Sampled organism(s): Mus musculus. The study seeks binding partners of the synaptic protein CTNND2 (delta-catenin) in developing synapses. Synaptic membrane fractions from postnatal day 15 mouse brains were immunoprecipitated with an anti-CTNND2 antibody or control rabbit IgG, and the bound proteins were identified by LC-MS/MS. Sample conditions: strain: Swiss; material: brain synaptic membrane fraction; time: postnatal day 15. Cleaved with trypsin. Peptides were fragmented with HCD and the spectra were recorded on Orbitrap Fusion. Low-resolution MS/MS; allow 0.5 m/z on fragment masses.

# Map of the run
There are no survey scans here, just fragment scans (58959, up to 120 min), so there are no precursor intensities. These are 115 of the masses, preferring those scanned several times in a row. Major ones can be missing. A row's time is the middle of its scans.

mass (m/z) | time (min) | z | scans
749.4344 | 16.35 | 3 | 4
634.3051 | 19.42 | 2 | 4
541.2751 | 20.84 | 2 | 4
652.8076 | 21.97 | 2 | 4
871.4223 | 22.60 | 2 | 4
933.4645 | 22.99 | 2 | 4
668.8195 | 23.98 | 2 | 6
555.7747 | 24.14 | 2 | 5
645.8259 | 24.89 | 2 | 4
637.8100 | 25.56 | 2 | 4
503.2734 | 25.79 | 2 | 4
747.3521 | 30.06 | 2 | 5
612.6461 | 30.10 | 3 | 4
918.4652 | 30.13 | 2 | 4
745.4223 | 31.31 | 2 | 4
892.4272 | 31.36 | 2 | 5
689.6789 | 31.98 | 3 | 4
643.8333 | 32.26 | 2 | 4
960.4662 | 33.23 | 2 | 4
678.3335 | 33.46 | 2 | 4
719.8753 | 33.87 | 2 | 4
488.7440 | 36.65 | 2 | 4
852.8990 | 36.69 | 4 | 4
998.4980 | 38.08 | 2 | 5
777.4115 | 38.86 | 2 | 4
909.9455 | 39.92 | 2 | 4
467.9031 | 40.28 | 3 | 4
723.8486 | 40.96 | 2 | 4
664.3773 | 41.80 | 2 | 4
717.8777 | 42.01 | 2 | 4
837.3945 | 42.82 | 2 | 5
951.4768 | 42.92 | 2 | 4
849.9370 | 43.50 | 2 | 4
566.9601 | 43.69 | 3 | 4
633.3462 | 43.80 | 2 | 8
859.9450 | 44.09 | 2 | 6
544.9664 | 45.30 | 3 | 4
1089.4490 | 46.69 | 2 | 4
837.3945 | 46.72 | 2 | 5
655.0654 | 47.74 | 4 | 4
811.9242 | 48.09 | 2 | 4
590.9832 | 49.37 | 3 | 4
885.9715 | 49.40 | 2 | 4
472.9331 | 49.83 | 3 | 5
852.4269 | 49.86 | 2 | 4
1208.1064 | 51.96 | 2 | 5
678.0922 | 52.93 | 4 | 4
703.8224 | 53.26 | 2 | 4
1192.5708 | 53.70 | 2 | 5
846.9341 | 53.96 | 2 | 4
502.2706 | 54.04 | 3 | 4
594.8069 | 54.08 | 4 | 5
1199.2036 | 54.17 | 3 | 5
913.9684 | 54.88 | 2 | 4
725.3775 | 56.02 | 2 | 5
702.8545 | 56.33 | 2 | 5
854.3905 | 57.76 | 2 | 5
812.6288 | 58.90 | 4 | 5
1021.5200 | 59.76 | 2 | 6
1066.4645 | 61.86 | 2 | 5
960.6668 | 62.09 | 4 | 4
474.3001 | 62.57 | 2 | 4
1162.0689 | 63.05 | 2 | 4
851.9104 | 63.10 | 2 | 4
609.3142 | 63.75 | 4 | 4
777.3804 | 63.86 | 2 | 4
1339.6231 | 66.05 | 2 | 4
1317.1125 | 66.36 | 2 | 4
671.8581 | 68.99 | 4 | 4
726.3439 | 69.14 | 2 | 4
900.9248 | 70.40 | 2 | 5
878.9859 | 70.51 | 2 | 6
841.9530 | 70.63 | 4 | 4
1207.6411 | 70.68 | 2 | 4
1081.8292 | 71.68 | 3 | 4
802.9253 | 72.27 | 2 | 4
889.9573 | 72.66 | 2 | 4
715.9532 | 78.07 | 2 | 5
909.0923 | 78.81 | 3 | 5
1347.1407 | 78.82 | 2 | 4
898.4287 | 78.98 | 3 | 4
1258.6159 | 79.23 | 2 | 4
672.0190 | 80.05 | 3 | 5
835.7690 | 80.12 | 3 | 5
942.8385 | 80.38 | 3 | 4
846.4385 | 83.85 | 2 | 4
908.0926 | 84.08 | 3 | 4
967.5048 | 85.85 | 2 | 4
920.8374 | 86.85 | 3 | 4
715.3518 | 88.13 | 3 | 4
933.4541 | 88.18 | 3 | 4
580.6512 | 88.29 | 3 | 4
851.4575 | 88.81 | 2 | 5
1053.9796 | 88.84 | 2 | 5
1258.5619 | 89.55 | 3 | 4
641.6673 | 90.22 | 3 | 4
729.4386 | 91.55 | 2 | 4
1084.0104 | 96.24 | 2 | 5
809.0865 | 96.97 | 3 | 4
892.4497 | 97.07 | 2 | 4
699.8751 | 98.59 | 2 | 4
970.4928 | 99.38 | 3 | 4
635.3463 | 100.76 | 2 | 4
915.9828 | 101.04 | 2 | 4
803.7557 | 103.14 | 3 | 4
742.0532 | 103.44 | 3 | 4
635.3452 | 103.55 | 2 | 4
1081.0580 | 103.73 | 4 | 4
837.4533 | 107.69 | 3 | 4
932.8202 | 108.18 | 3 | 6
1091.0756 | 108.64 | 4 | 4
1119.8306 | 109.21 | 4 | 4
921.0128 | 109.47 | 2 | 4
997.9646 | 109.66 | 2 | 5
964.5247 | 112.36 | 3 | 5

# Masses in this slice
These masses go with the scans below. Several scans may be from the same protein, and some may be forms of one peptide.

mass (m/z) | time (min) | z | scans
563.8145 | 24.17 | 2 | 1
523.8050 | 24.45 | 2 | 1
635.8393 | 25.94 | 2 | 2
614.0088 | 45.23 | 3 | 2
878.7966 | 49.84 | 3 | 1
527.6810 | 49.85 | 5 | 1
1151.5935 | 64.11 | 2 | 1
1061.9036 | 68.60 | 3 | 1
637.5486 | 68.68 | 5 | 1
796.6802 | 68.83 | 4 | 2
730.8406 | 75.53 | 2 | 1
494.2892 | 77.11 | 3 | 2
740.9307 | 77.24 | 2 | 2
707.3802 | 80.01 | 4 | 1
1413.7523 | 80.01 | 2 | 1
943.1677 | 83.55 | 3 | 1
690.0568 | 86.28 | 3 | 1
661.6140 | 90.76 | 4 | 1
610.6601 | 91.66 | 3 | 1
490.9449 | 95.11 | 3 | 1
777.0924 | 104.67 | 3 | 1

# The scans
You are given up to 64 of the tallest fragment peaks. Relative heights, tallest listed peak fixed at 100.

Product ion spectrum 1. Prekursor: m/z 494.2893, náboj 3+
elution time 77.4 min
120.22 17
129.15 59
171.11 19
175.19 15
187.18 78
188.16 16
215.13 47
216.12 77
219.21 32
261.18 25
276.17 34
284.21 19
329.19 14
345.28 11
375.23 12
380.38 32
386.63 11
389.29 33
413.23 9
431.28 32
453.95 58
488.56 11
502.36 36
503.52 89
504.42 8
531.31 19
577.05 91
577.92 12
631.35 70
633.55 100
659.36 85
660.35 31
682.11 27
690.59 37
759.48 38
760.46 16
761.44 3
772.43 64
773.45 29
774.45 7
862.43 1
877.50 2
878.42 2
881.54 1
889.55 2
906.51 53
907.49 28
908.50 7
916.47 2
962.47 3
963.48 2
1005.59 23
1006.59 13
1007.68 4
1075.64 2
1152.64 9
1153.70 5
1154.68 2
Peak identities:
- imm(F), 120.22
- y1, 175.19
- b2, 216.12
- y2, 276.17
- b3, 329.19
- y6 2+, 380.38
- y3, 389.29
- y7 2+, 453.95
- precursor-H2O 3+, 488.56
- y4, 502.36
- y8 2+, 503.52
- y9 2+, 577.05
- y5, 631.35
- y10 2+, 633.55
- y11 2+, 690.59
- y6, 759.48
- y6 iso1, 760.46
- y7, 906.51
- y7 iso1, 907.49
- b8-NH3, 962.47
- b8-NH3 iso1, 963.48
- y8, 1005.59
- y8 iso1, 1006.59
- y9, 1152.64
- y9 iso1, 1153.70
Possible sequences: {"TNLFVFKELLTR": "very strong, 99%"}
From: Rap guanine nucleotide exchange factor 2 (Rapgef2, Q8CHG7)

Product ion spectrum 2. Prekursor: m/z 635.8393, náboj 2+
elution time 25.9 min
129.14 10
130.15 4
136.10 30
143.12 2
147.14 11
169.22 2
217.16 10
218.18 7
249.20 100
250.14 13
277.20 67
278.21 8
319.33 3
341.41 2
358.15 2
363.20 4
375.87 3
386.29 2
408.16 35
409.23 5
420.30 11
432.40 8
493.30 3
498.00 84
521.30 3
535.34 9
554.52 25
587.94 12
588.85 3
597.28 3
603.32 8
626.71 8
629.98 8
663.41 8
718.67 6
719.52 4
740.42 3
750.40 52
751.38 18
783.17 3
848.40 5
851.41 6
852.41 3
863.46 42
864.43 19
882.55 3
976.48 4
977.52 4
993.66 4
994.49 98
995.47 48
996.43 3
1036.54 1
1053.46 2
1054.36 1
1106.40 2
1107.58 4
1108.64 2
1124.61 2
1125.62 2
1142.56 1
Peak identities:
- y1-H2O, 129.14
- y1, 147.14
- y2, 218.18
- a2, 249.20
- b2, 277.20
- y3, 319.33
- y7 2+, 375.87
- b3, 408.16
- b3 iso1, 409.23
- y4, 420.30
- y8 2+, 432.40
- a4, 493.30
- y9 2+, 498.00
- b4, 521.30
- y5, 535.34
- y10 2+, 554.52
- precursor-H2O 2+, 626.71
- y6, 663.41
- y7, 750.40
- y7 iso1, 751.38
- b7, 851.41
- b7 iso1, 852.41
- y8, 863.46
- y8 iso1, 864.43
- y9-H2O, 976.48
- y9, 994.49
- y9 iso1, 995.47
- b9-NH3, 1036.54
- b9, 1053.46
- b9 iso1, 1054.36
- b10, 1124.61
- b10 iso1, 1125.62
Possible sequences: {"YIMISKDTTAK": "very strong, 99%"}
From: Rap guanine nucleotide exchange factor 2 (Rapgef2, Q8CHG7)

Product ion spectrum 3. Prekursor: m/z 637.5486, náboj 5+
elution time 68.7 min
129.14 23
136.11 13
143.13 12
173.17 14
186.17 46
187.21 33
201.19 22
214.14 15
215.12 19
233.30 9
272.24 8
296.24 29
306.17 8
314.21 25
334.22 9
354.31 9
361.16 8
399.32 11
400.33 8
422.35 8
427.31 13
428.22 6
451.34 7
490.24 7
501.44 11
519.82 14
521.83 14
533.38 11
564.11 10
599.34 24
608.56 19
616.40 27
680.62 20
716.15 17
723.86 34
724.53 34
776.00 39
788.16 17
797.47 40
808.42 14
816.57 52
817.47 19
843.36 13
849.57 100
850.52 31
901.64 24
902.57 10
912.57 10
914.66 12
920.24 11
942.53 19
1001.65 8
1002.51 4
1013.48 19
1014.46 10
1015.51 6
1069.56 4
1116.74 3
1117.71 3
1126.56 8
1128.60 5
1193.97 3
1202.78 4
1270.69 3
Peak identities:
- y1-H2O, 129.14
- imm(Y), 136.11
- a2, 173.17
- b2, 201.19
- b3-H2O, 296.24
- b3, 314.21
- a4, 399.32
- b4, 427.31
- y9 2+, 501.44
- y11 2+, 616.40
- y12 2+, 680.62
- y13 2+, 723.86
- y14 2+, 788.16
- y15 2+, 816.57
- a8, 849.57
- y17 2+, 901.64
- y8, 914.66
- y9, 1001.65
- y9 iso1, 1002.51
- b28 3+, 1013.48
- y10, 1116.74
- b21-H2O 2+ or a10, 1126.56
- y22 2+, 1202.78
Possible sequences: {"ISILPQKPYNDIGIGQSQDDSIVGLRQTK": "very strong, 99%"}
From: Rap guanine nucleotide exchange factor 2 (Rapgef2, Q8CHG7)

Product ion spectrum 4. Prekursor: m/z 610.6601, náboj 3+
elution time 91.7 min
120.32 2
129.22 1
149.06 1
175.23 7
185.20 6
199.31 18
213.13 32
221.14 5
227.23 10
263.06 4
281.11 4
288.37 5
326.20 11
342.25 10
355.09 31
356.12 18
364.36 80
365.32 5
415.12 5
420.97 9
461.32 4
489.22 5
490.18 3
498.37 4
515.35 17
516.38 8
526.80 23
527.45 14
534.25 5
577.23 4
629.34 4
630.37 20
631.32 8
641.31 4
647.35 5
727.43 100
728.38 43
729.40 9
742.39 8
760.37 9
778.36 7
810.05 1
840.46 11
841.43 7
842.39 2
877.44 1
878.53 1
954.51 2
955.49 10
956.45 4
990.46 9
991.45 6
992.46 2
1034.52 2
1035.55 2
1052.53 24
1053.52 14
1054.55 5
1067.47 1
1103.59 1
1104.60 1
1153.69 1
Peak identities:
- y1, 175.23
- a2, 199.31
- b2, 227.23
- b3, 342.25
- y6 2+, 364.36
- y7 2+, 420.97
- a4, 461.32
- b4, 489.22
- y4-NH3, 498.37
- y4, 515.35
- y9 2+, 526.80
- y10 2+, 577.23
- y5, 630.37
- y5 iso1, 631.32
- y6, 727.43
- y6 iso1, 728.38
- b7-H2O, 760.37
- b7, 778.36
- y7, 840.46
- y7 iso1, 841.43
- y8, 955.49
- y8 iso1, 956.45
- b9, 990.46
- b9 iso1, 991.45
- y9, 1052.53
- y9 iso1, 1053.52
- b10, 1103.59
- b10 iso1, 1104.60
- y10, 1153.69
Possible sequences: {"ILDFSTTPDLPDQVLR": "very strong, 99%"}
From: Rap guanine nucleotide exchange factor 2 (Rapgef2, Q8CHG7)

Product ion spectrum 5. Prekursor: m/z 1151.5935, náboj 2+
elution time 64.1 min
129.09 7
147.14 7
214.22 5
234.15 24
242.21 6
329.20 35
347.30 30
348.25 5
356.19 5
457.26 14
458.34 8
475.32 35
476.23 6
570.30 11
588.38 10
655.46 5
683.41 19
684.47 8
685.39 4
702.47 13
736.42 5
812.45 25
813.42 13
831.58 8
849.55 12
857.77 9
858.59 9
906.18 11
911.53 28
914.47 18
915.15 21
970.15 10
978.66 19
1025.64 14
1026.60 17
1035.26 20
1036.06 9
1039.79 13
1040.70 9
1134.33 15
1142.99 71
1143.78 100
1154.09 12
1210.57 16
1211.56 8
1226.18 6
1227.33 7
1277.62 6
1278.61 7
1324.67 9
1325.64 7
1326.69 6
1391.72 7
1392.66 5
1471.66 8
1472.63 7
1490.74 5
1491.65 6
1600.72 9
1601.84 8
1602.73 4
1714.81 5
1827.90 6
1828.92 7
Peak identities:
- y1, 147.14
- b2, 214.22
- y2, 234.15
- b3, 329.20
- y3, 347.30
- b4, 457.26
- y4, 475.32
- y4 iso1, 476.23
- b5, 570.30
- y5, 588.38
- a6, 655.46
- b6, 683.41
- y6, 702.47
- b13 2+, 736.42
- b7, 812.45
- b7 iso1, 813.42
- y7, 831.58
- b8, 911.53
- b16 2+ or y16-H2O 2+, 914.47
- b9, 1025.64
- b18 2+, 1035.26
- precursor-H2O 2+, 1142.99
- b11, 1210.57
- b11 iso1, 1211.56
- y11, 1277.62
- b12, 1324.67
- b12 iso1, 1325.64
- y12, 1391.72
- y12 iso1, 1392.66
- b13, 1471.66
- b13 iso1, 1472.63
- y13, 1490.74
- b14, 1600.72
- b15, 1714.81
- b16, 1827.90
Possible sequences: {"RGDQILEVNGQNFENIQLSK": "very strong, 99%"}
From: Rap guanine nucleotide exchange factor 2 (Rapgef2, Q8CHG7)

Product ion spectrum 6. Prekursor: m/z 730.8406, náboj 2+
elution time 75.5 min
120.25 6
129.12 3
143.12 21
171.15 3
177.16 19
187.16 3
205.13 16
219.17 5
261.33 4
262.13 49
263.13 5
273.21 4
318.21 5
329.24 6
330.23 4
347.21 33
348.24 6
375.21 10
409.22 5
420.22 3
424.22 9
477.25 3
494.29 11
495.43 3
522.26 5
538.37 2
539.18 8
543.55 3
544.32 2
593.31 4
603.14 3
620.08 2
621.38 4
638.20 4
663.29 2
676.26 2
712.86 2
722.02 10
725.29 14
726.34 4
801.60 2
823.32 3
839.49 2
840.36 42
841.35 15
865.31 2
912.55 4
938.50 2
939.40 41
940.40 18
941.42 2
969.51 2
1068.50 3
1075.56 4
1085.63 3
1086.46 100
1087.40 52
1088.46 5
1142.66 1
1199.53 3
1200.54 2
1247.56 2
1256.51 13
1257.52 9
Peak identities:
- y1-H2O, 129.12
- a2, 177.16
- b2-H2O, 187.16
- b2, 205.13
- b3, 262.13
- a4, 347.21
- b4, 375.21
- y4, 424.22
- a5, 494.29
- b5, 522.26
- y5, 539.18
- a6, 593.31
- b6, 621.38
- y6, 638.20
- precursor-H2O 2+, 722.02
- y7, 725.29
- y7 iso1, 726.34
- y8, 840.36
- y8 iso1, 841.35
- y9, 939.40
- y9 iso1, 940.40
- y10-H2O, 1068.50
- y10, 1086.46
- y10 iso1, 1087.40
- y12, 1256.51
- y12 iso1, 1257.52
Possible sequences: {"GFGIFVDSVDSCSK": "very strong, 99%"}
From: Rap guanine nucleotide exchange factor 2 (Rapgef2, Q8CHG7)

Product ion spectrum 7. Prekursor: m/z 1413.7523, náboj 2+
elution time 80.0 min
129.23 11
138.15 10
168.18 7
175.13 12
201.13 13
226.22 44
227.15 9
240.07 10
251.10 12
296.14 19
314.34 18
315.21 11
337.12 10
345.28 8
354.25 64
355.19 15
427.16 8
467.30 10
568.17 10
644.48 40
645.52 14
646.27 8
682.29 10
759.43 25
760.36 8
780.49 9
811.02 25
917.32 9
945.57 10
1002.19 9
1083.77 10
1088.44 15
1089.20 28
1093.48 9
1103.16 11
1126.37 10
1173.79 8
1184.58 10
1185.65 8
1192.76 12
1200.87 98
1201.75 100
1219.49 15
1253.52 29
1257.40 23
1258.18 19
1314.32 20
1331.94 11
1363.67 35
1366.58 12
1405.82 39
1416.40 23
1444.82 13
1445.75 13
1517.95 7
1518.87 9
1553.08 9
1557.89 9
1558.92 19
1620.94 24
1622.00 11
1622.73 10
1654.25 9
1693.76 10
Relative to scan 3, this peptide measures about 357.22 Da lighter. Shared peaks include scan 3's b2 and b3. Shifted by that mass: that scan's y9 to 644.48 (y6 here), y10 to 759.43 (y7 here).
Peak identities:
- y1, 175.13
- b2, 201.13
- b3-H2O, 296.14
- b3, 314.34
- y3, 345.28
- y6, 644.48
- y6 iso1, 645.52
- y7, 759.43
- y7 iso1, 760.36
- b7, 780.49
- y20 2+, 1088.44
- y22 2+, 1200.87
- y23 2+, 1257.40
- y14, 1444.82
- y14 iso1, 1445.75
- b14, 1553.08
- y15, 1557.89
Possible sequences: {"ISILPQKPYNDIGIGQSQDDSIVGLR": "very strong, 99%"}
From: Rap guanine nucleotide exchange factor 2 (Rapgef2, Q8CHG7)

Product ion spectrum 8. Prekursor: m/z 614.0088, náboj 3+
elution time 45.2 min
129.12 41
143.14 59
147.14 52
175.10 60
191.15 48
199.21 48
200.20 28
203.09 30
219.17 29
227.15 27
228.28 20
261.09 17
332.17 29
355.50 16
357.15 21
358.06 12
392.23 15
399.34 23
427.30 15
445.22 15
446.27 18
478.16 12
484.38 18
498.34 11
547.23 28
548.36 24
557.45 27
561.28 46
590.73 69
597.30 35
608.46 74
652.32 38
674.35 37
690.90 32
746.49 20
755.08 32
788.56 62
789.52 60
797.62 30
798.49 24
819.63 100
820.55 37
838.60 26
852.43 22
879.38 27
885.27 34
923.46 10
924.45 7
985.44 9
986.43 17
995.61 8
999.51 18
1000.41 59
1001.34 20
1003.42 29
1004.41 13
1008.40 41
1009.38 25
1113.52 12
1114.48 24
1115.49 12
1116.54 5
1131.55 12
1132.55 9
Peak identities:
- y1-H2O, 129.12
- y1, 147.14
- a2, 175.10
- b2, 203.09
- b3, 332.17
- y7 2+, 399.34
- b4-H2O, 427.30
- b4, 445.22
- y5, 547.23
- b10 2+ or y15 3+, 590.73
- precursor-H2O 3+, 608.46
- b12 2+, 690.90
- y13 2+, 755.08
- y7, 797.62
- y14 2+, 819.63
- b15-H2O 2+, 838.60
- y15 2+, 885.27
- y9-NH3, 995.61
Possible sequences: {"AMEILRNNTHLSITVK": "very strong, 99%"}
From: Rap guanine nucleotide exchange factor 2 (Rapgef2, Q8CHG7)

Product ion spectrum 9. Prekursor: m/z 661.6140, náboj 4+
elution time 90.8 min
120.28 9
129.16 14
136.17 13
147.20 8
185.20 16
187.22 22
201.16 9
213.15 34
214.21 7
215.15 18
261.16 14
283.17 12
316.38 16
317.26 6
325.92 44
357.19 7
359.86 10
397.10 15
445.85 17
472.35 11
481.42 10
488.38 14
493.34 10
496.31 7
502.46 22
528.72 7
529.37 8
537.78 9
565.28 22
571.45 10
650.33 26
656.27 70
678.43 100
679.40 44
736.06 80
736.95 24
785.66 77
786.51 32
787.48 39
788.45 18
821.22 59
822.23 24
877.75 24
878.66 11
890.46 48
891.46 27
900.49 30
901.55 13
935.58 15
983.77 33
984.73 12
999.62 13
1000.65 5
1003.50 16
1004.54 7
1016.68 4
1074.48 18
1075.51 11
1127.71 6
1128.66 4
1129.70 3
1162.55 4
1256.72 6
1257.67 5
Peak identities:
- y1-H2O, 129.16
- imm(Y), 136.17
- y1, 147.20
- y2, 261.16
- b5 2+, 283.17
- b8 2+, 445.85
- y4, 488.38
- b9 2+, 502.46
- b10 2+, 537.78
- b5, 565.28
- a6 or y18-H2O 3+, 650.33
- y18 3+, 656.27
- y12 2+ or b6, 678.43
- y13 2+, 736.06
- y14 2+, 785.66
- y7, 787.48
- y7 iso1, 788.45
- y15 2+, 821.22
- y16 2+, 877.75
- b8, 890.46
- b8 iso1, 891.46
- y8, 900.49
- y8 iso1, 901.55
- y18 2+, 983.77
- y9, 999.62
- y9 iso1, 1000.65
- b9, 1003.50
- b9 iso1, 1004.54
- b10, 1074.48
- b10 iso1, 1075.51
- y10, 1127.71
- y10 iso1, 1128.66
- y11, 1256.72
- y11 iso1, 1257.67
Possible sequences: {"ASRYSIPDLAVDVEQVIGLEKVNK": "very strong, 99%"}
From: Rap guanine nucleotide exchange factor 2 (Rapgef2, Q8CHG7)

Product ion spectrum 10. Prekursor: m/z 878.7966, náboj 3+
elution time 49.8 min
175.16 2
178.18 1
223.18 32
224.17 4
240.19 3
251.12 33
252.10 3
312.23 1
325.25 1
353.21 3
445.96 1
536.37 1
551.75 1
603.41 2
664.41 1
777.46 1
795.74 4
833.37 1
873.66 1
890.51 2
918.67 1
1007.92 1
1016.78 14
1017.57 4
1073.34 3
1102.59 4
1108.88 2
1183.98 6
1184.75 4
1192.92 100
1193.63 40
Peak identities:
- y1, 175.16
- a2, 223.18
- b2, 251.12
- y2, 312.23
- b6, 603.41
- y6, 777.46
- y7, 890.51
- y19 2+, 1016.78
- y20 2+, 1073.34
- y9, 1102.59
- y23 2+, 1192.92
Possible sequences: {"HIPAALPVSGTLSSSNPDLLQSHHR": "very strong, 99%"}
From: Rap guanine nucleotide exchange factor 2 (Rapgef2, Q8CHG7)

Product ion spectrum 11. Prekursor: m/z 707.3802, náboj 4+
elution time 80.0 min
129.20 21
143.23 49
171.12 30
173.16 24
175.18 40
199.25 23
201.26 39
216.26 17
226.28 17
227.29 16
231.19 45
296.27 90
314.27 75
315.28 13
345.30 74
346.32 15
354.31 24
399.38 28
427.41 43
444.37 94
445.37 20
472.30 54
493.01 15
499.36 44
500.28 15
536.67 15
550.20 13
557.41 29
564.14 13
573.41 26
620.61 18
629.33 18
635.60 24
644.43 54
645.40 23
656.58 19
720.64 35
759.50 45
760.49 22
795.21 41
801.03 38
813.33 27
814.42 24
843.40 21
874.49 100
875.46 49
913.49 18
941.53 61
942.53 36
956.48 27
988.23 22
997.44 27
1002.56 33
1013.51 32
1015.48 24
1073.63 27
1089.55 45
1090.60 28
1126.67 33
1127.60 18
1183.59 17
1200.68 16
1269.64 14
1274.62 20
The same neutral mass as scan 7, at another charge and at about the same time. The peaks in common include that scan's b2, b3, y1, y3, y6 and y7.
Peak identities:
- a2 or y3 2+, 173.16
- y1, 175.18
- b2, 201.26
- b3-H2O, 296.27
- b3, 314.27
- y3, 345.30
- a4, 399.38
- b4, 427.41
- y4, 444.37
- y4 iso1, 445.37
- y5, 557.41
- b11 2+, 635.60
- y6, 644.43
- y6 iso1, 645.40
- b13 2+, 720.64
- y7, 759.50
- y7 iso1, 760.49
- y22 3+, 801.03
- y8, 874.49
- y8 iso1, 875.46
- b17 2+, 913.49
- y9, 1002.56
- y10, 1089.55
- y10 iso1, 1090.60
- y22 2+ or y11-NH3, 1200.68
- y12, 1274.62
Possible sequences: {"ISILPQKPYNDIGIGQSQDDSIVGLR": "very strong, 99%"}
From: Rap guanine nucleotide exchange factor 2 (Rapgef2, Q8CHG7)

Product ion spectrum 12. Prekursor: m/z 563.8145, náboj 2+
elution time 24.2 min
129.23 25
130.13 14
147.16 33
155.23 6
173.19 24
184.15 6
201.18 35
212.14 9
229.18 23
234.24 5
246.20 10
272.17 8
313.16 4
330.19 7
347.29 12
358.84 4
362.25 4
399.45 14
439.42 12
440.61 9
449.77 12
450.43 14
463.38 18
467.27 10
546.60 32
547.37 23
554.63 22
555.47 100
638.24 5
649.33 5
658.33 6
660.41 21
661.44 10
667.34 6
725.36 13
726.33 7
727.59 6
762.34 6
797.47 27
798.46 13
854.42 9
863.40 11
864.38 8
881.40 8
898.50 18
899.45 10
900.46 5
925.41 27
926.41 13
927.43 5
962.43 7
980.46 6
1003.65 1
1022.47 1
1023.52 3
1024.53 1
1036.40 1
Against scan 8, the neutral mass is about 713.39 Da lighter. Shared peaks include that scan's y1, y5, y7 and y7 2+.
Peak identities:
- y1-H2O, 129.23
- y1, 147.16
- a2, 201.18
- b2-NH3, 212.14
- b2 or y2-NH3, 229.18
- y2, 246.20
- b3-NH3, 313.16
- y3, 347.29
- y7 2+, 399.45
- y8 2+, 449.77
- b4, 467.27
- y5, 547.37
- b6-H2O, 649.33
- y6, 660.41
- y6 iso1, 661.44
- b6, 667.34
- b7-H2O, 762.34
- y7, 797.47
- y7 iso1, 798.46
- b8-H2O, 863.40
- b8, 881.40
- y8, 898.50
- y8 iso1, 899.45
- b9-H2O, 962.43
- b9, 980.46
Possible sequences: {"NNTHLSITVK": "very strong, 99%"}
From: Rap guanine nucleotide exchange factor 2 (Rapgef2, Q8CHG7)

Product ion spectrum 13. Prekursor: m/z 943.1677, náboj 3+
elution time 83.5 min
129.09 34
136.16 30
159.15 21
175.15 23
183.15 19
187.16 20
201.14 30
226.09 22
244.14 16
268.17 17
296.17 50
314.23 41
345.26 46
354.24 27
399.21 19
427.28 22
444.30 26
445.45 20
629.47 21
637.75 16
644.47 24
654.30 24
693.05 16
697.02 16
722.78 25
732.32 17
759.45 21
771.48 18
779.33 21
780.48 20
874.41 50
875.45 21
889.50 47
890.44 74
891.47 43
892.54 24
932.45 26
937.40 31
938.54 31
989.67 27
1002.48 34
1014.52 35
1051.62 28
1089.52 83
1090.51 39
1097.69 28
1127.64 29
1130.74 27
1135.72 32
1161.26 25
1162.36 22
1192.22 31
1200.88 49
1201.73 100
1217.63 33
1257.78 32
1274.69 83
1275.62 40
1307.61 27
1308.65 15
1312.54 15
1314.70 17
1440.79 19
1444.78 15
Relative to scan 11, the neutral mass is about 0.99 Da heavier. Recurring here: that scan's y3, y4, y6, y7, y8, y9, y10 and y12.
Peak identities:
- imm(Y), 136.16
- y1, 175.15
- b2-H2O, 183.15
- b2, 201.14
- b3-H2O, 296.17
- b3, 314.23
- y3, 345.26
- b4, 427.28
- y4, 444.30
- y12 2+, 637.75
- y6, 644.47
- y14 2+, 722.78
- y7, 759.45
- y15 2+, 779.33
- y8, 874.41
- y8 iso1, 875.45
- precursor-H2O 3+, 937.40
- y9, 1002.48
- y10, 1089.52
- y10 iso1, 1090.51
- y22 2+, 1200.88
- y11, 1217.63
- y23 2+, 1257.78
- y12, 1274.69
- y12 iso1, 1275.62
- b13, 1440.79
- y14, 1444.78
Possible sequences: {"ISILPQKPYN(+0.98)DIGIGQSQDDSIVGLR": "moderate, 80%", "ISILPQ(+0.98)KPYNDIGIGQSQDDSIVGLR": "very weak, 10%"}
The fragments leave the site open.
From: Rap guanine nucleotide exchange factor 2 (Rapgef2, Q8CHG7)

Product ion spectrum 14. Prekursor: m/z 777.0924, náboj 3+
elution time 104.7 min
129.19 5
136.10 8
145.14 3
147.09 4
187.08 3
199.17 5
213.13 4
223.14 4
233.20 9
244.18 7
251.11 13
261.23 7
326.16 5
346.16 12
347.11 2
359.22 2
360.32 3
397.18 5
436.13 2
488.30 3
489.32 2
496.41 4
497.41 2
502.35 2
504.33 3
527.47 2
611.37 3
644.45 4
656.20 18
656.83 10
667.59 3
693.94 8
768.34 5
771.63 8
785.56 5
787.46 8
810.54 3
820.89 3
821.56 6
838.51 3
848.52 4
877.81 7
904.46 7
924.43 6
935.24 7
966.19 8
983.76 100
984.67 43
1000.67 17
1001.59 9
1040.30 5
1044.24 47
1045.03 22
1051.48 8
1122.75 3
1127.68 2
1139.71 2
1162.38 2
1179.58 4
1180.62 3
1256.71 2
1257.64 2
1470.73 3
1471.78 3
Against scan 9, this peptide measures about 314.17 Da lighter. The peaks in common include scan 9's y7, y10, y11, y14 2+, y15 2+, y16 2+, y18 2+ and y18 3+. Moved by the same mass: that scan's b5 to 251.11 (b2 here).
Peak identities:
- y1-H2O, 129.19
- y1, 147.09
- a2, 223.14
- b2-H2O, 233.20
- y2-NH3, 244.18
- b2, 251.11
- y2, 261.23
- b3-H2O, 346.16
- y3, 360.32
- y4, 488.30
- y18 3+, 656.20
- b12-H2O 2+, 656.83
- y14 2+, 785.56
- y7, 787.46
- y15 2+, 820.89
- y16 2+, 877.81
- y17 2+, 935.24
- y18 2+, 983.76
- y19 2+, 1040.30
- y10, 1127.68
- y11, 1256.71
- y11 iso1, 1257.64
- y13, 1470.73
- y13 iso1, 1471.78
Possible sequences: {"YSIPDLAVDVEQVIGLEKVNK": "very strong, 99%"}
From: Rap guanine nucleotide exchange factor 2 (Rapgef2, Q8CHG7)

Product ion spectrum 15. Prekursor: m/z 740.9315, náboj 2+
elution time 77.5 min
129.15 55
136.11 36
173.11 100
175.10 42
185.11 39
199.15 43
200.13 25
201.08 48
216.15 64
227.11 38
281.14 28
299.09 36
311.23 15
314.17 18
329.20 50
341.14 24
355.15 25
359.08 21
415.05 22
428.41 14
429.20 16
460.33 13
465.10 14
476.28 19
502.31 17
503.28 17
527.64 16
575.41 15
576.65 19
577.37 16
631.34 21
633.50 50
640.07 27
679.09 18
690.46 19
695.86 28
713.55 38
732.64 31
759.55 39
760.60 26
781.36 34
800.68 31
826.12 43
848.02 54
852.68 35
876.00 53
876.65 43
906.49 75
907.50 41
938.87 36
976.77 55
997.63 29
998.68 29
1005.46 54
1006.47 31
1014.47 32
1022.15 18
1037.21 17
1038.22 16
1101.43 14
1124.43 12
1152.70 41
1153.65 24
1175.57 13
The same neutral mass as scan 1, in a different charge state and at about the same time. The peaks in common include that scan's y4, y5, y6, y7, y8, y9, y10 2+ and y11 2+.
Peak identities:
- y1, 175.10
- b2-NH3, 199.15
- b2, 216.15
- b3-H2O, 311.23
- b3, 329.20
- b4, 476.28
- y4, 502.31
- b5, 575.41
- y5, 631.34
- y10 2+, 633.50
- y11 2+, 690.46
- y6, 759.55
- y7, 906.49
- y7 iso1, 907.50
- y8, 1005.46
- y8 iso1, 1006.47
- y9, 1152.70
- y9 iso1, 1153.65
Possible sequences: {"TNLFVFKELLTR": "very strong, 99%"}
From: Rap guanine nucleotide exchange factor 2 (Rapgef2, Q8CHG7)

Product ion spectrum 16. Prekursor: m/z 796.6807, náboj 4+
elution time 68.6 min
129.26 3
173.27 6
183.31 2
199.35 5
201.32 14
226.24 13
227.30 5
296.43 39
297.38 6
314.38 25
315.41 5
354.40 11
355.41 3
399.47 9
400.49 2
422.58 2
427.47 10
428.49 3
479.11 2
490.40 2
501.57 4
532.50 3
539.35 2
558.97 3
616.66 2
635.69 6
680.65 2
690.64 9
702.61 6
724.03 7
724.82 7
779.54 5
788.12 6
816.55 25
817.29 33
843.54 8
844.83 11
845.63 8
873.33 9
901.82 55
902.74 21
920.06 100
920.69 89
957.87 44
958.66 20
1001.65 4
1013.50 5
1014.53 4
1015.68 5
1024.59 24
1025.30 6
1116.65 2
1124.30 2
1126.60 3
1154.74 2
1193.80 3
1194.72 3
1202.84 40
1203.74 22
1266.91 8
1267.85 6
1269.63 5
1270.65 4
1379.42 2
Same neutral mass as scan 3, at another charge and at about the same time. Shared peaks include that scan's y10, y11 2+, y12 2+, y13 2+, y14 2+, y15 2+, y17 2+ and y22 2+.
Peak identities:
- y1-H2O, 129.26
- a2, 173.27
- b2-H2O, 183.31
- b2, 201.32
- b3-H2O, 296.43
- b3, 314.38
- a4, 399.47
- b4, 427.47
- b4 iso1, 428.49
- y9 2+, 501.57
- y4, 532.50
- y10 2+, 558.97
- y11 2+, 616.66
- y12 2+, 680.65
- y6, 702.61
- y13 2+, 724.03
- y14 2+, 788.12
- y15 2+, 816.55
- y16 2+, 873.33
- y17 2+, 901.82
- y25 3+, 920.06
- y26 3+ or y18 2+, 957.87
- y9, 1001.65
- y19 2+, 1015.68
- y28 3+, 1024.59
- y10, 1116.65
- b10, 1154.74
- y22 2+, 1202.84
- y23 2+, 1266.91
- b11, 1269.63
- b11 iso1, 1270.65
- y25 2+, 1379.42
Possible sequences: {"ISILPQKPYNDIGIGQSQDDSIVGLRQTK": "very strong, 99%"}
From: Rap guanine nucleotide exchange factor 2 (Rapgef2, Q8CHG7)

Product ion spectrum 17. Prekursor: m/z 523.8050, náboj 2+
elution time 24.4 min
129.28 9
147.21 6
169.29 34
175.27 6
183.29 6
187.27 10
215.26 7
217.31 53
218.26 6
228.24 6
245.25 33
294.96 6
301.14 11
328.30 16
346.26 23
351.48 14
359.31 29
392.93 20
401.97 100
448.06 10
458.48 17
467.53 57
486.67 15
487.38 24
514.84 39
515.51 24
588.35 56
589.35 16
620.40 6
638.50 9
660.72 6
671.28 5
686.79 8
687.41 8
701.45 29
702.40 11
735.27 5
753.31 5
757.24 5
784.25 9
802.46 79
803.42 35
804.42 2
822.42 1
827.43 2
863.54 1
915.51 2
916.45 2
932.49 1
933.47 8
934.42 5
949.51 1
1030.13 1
Peak identities:
- y1, 175.27
- a2, 217.31
- b2-NH3, 228.24
- b2, 245.25
- y5 2+, 294.96
- b3-H2O, 328.30
- b3, 346.26
- y6 2+, 351.48
- y3, 359.31
- y7-H2O 2+, 392.93
- y7 2+, 401.97
- y8-H2O 2+, 458.48
- y8 2+, 467.53
- y4, 487.38
- precursor-H2O 2+, 514.84
- y5, 588.35
- y5 iso1, 589.35
- y6, 701.45
- y6 iso1, 702.40
- y7, 802.46
- y7 iso1, 803.42
- y8, 933.47
- y8 iso1, 934.42
Possible sequences: {"LMTLTKPSR": "very strong, 99%"}
From: Rap guanine nucleotide exchange factor 2 (Rapgef2, Q8CHG7)

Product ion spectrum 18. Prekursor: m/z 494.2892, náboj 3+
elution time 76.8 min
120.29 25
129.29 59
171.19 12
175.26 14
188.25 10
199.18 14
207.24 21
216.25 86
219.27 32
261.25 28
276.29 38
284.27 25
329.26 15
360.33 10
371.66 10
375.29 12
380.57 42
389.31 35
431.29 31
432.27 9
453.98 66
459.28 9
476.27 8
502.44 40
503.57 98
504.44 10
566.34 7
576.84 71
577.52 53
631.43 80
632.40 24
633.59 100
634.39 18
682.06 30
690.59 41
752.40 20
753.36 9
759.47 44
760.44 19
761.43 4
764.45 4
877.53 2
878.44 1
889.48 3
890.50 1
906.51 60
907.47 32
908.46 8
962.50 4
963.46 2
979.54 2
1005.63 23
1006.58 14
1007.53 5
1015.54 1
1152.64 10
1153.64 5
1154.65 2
Same precursor as scan 1. The peaks in common include that scan's y7, y7 2+, y8, y8 2+, y9, y9 2+, y10 2+ and y11 2+.
Peak identities:
- imm(F), 120.29
- y1, 175.26
- a2, 188.25
- b2-NH3, 199.18
- b2, 216.25
- y2, 276.29
- b3, 329.26
- y6 2+, 380.57
- y3, 389.31
- y7 2+, 453.98
- b4-NH3, 459.28
- b4, 476.27
- y4, 502.44
- y8 2+, 503.57
- y9 2+, 576.84
- y5, 631.43
- y5 iso1, 632.40
- y10 2+, 633.59
- y11 2+, 690.59
- y6, 759.47
- y6 iso1, 760.44
- y7-NH3, 889.48
- y7-NH3 iso1, 890.50
- y7, 906.51
- y7 iso1, 907.47
- b8-NH3, 962.50
- b8-NH3 iso1, 963.46
- b8, 979.54
- y8, 1005.63
- y8 iso1, 1006.58
- y9, 1152.64
- y9 iso1, 1153.64
Possible sequences: {"TNLFVFKELLTR": "very strong, 99%"}
From: Rap guanine nucleotide exchange factor 2 (Rapgef2, Q8CHG7)

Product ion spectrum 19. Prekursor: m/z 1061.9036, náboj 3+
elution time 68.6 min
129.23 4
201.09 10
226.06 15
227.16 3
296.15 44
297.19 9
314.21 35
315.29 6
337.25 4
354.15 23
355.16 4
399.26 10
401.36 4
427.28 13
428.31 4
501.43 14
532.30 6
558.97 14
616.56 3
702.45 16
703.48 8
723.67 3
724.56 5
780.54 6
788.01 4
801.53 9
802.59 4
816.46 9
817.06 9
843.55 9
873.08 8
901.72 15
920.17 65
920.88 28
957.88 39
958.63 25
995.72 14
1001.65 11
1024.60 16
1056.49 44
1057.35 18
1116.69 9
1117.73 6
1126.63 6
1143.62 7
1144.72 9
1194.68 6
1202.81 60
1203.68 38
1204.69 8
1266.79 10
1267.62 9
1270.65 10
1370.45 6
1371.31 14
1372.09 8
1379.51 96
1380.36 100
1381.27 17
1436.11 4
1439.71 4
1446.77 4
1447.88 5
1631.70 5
The same neutral mass as scan 16, at another charge and at about the same time. The peaks in common include scan 16's y15 2+, y16 2+, y17 2+, y22 2+, y23 2+, y25 2+, y25 3+ and y28 3+.
Peak identities:
- y1-H2O, 129.23
- b2, 201.09
- b3-H2O, 296.15
- b3, 314.21
- a4, 399.26
- y7 2+, 401.36
- b4, 427.28
- b4 iso1, 428.31
- y9 2+, 501.43
- y4, 532.30
- y10 2+, 558.97
- y11 2+, 616.56
- y6, 702.45
- y6 iso1, 703.48
- b7, 780.54
- y14 2+, 788.01
- y7, 801.53
- y7 iso1, 802.59
- y15 2+, 816.46
- y16 2+, 873.08
- y17 2+, 901.72
- y25 3+, 920.17
- y18 2+ or y26 3+, 957.88
- y9, 1001.65
- y28 3+, 1024.60
- y10, 1116.69
- y10 iso1, 1117.73
- y22 2+, 1202.81
- y23 2+, 1266.79
- b24 2+, 1270.65
- y25-H2O 2+, 1370.45
- y25 2+, 1379.51
- y26 2+, 1436.11
- b13, 1439.71
- y13, 1446.77
- y15, 1631.70
Possible sequences: {"ISILPQKPYNDIGIGQSQDDSIVGLRQTK": "very strong, 99%"}
From: Rap guanine nucleotide exchange factor 2 (Rapgef2, Q8CHG7)

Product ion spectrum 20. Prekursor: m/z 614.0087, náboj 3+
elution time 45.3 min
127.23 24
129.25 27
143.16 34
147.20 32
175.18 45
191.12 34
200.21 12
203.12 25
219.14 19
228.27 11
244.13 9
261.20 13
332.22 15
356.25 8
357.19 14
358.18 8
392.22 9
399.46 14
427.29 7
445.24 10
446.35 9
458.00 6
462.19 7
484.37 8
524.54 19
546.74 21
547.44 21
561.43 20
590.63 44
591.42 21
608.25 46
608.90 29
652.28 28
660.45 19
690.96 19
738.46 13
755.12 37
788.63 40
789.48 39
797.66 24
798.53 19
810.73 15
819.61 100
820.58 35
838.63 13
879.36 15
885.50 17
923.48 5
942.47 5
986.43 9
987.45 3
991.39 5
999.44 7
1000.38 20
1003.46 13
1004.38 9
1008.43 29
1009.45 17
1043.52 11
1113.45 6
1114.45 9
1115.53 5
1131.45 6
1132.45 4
The same precursor as scan 8 and at about the same time. Recurring here: that scan's b4, b12 2+, y1, y5, y7, y7 2+, y13 2+ and y14 2+.
Peak identities:
- y1-H2O, 129.25
- y1, 147.20
- a2, 175.18
- b2, 203.12
- y2-H2O, 228.27
- b3, 332.22
- y7 2+, 399.46
- b4-H2O, 427.29
- b4, 445.24
- y5, 547.44
- y15 3+ or b10 2+, 590.63
- precursor-H2O 3+, 608.25
- y6, 660.45
- b12 2+, 690.96
- b13-H2O 2+, 738.46
- y13 2+, 755.12
- y7, 797.66
- y14 2+, 819.61
- b15-H2O 2+, 838.63
- b8, 942.47
- b9, 1043.52
Possible sequences: {"AMEILRNNTHLSITVK": "very strong, 99%"}
From: Rap guanine nucleotide exchange factor 2 (Rapgef2, Q8CHG7)

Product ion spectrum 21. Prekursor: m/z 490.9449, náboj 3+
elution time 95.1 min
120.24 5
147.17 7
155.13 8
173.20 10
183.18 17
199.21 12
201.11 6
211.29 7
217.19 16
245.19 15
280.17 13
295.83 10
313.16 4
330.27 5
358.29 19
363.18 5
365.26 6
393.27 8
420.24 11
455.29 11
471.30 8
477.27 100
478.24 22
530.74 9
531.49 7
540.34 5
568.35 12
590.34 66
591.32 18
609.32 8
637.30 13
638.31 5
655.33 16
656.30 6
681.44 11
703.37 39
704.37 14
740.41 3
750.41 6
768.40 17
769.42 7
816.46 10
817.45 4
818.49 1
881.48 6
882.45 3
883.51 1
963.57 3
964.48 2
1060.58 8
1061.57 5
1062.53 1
Peak identities:
- y1, 147.17
- b2, 201.11
- b3-H2O, 280.17
- y6 2+, 295.83
- y3, 363.18
- b4-H2O, 393.27
- y4, 420.24
- y5, 477.27
- y5 iso1, 478.24
- y10 2+, 530.74
- y6, 590.34
- y6 iso1, 591.32
- b6-H2O, 637.30
- b6-H2O iso1, 638.31
- b6, 655.33
- b6 iso1, 656.30
- y7, 703.37
- y7 iso1, 704.37
- b7-H2O, 750.41
- b7, 768.40
- b7 iso1, 769.42
- y8, 816.46
- y8 iso1, 817.45
- b8, 881.48
- b8 iso1, 882.45
- y9, 963.57
- y9 iso1, 964.48
- y10, 1060.58
- y10 iso1, 1061.57
Possible sequences: {"EAPLPFILLGGSEK": "very strong, 99%"}
From: Rap guanine nucleotide exchange factor 2 (Rapgef2, Q8CHG7)

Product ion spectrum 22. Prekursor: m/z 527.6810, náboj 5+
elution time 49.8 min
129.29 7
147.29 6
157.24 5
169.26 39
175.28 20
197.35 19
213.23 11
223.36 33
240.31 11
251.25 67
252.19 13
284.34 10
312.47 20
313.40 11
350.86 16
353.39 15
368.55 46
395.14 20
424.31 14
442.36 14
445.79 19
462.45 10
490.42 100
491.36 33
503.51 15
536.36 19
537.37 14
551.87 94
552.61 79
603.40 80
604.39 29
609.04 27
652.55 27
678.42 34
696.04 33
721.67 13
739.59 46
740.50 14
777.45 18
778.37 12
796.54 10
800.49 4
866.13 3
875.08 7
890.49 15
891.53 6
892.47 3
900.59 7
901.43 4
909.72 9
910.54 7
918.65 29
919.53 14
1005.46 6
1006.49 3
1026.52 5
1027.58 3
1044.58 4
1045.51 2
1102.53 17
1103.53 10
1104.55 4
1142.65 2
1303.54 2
The same neutral mass as scan 10, at another charge and at about the same time. Recurring here: that scan's b2, b6, y1, y2, y6, y7 and y9.
Peak identities:
- y1, 175.28
- a2, 223.36
- b2, 251.25
- y2, 312.47
- b7 2+, 350.86
- y7 2+, 445.79
- a5, 462.45
- b5, 490.42
- b5 iso1, 491.36
- y8 2+, 503.51
- y4, 536.36
- y9 2+, 551.87
- b6, 603.40
- b6 iso1, 604.39
- y10 2+, 609.04
- y11 2+, 652.55
- y19 3+, 678.42
- y12 2+, 696.04
- y13 2+, 739.59
- y6, 777.45
- y16-H2O 2+, 866.13
- y16 2+, 875.08
- y7, 890.49
- y7 iso1, 891.53
- y17-H2O 2+, 909.72
- y17 2+, 918.65
- y8, 1005.46
- y8 iso1, 1006.49
- b11-H2O, 1026.52
- b11-H2O iso1, 1027.58
- b11, 1044.58
- b11 iso1, 1045.51
- y9, 1102.53
- y9 iso1, 1103.53
- y11, 1303.54
Possible sequences: {"HIPAALPVSGTLSSSNPDLLQSHHR": "very strong, 99%"}
From: Rap guanine nucleotide exchange factor 2 (Rapgef2, Q8CHG7)

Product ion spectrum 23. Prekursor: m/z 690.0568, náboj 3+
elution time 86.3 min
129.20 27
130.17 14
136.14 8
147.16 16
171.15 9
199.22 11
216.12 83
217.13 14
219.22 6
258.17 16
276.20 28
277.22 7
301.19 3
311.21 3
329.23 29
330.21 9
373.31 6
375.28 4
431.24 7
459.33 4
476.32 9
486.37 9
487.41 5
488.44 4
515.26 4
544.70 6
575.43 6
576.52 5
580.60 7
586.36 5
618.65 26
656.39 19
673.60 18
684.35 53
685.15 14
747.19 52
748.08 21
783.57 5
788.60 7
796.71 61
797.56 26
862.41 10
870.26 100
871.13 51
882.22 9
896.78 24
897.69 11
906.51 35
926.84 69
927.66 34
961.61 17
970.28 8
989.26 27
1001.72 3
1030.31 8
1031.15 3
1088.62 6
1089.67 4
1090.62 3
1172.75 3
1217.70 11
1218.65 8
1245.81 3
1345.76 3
Peak identities:
- y1-H2O, 129.20
- y1, 147.16
- b2-NH3, 199.22
- b2, 216.12
- y2-H2O, 258.17
- y2, 276.20
- a3, 301.19
- b3-H2O, 311.21
- b3, 329.23
- b4-NH3, 459.33
- b4, 476.32
- b5, 575.43
- y14 3+, 580.60
- y16 3+, 656.39
- y11 2+, 673.60
- y12 2+, 747.19
- b13 2+, 788.60
- y13 2+, 796.71
- y7, 862.41
- y14 2+, 870.26
- b15 2+, 896.78
- y15 2+, 926.84
- y9, 1088.62
- y9 iso1, 1089.67
- y10, 1217.70
- y10 iso1, 1218.65
- y11, 1345.76
Possible sequences: {"TNLFVFKELLTRLSEEK isolated at M+1": "very strong, 99%"}
From: Rap guanine nucleotide exchange factor 2 (Rapgef2, Q8CHG7)

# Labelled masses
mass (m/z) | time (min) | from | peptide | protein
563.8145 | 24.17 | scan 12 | NNTHLSITVK | Rapgef2
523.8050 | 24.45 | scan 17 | LMTLTKPSR | Rapgef2
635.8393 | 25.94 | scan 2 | YIMISKDTTAK | Rapgef2
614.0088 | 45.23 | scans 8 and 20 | AMEILRNNTHLSITVK | Rapgef2
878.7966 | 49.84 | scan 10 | HIPAALPVSGTLSSSNPDLLQSHHR | Rapgef2
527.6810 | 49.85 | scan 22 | HIPAALPVSGTLSSSNPDLLQSHHR | Rapgef2
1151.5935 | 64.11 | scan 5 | RGDQILEVNGQNFENIQLSK | Rapgef2
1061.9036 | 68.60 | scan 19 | ISILPQKPYNDIGIGQSQDDSIVGLRQTK | Rapgef2
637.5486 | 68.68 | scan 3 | ISILPQKPYNDIGIGQSQDDSIVGLRQTK | Rapgef2
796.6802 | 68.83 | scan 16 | ISILPQKPYNDIGIGQSQDDSIVGLRQTK | Rapgef2
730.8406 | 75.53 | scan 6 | GFGIFVDSVDSCSK | Rapgef2
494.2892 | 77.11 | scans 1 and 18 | TNLFVFKELLTR | Rapgef2
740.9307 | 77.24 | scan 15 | TNLFVFKELLTR | Rapgef2
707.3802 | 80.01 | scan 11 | ISILPQKPYNDIGIGQSQDDSIVGLR | Rapgef2
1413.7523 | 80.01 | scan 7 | ISILPQKPYNDIGIGQSQDDSIVGLR | Rapgef2
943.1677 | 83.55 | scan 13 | ISILPQKPYN(+0.98)DIGIGQSQDDSIVGLR (site uncertain) | Rapgef2
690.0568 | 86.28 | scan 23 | TNLFVFKELLTRLSEEK isolated at M+1 | Rapgef2
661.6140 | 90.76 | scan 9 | ASRYSIPDLAVDVEQVIGLEKVNK | Rapgef2
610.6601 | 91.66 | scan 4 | ILDFSTTPDLPDQVLR | Rapgef2
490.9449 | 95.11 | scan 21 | EAPLPFILLGGSEK | Rapgef2
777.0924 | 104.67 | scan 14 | YSIPDLAVDVEQVIGLEKVNK | Rapgef2

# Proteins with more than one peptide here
- Scans 1, 2, 3, 4, 5, 6, 7, 8, 9, 10, 11, 12, 13, 14, 15, 16, 17, 18, 19, 20, 21, 22 and 23: 15 peptides of Rap guanine nucleotide exchange factor 2 (Rapgef2, Q8CHG7). These scans cover residues 385-421, 429-481, 497-520, 542-611 and 621-631 of its 1496 residues.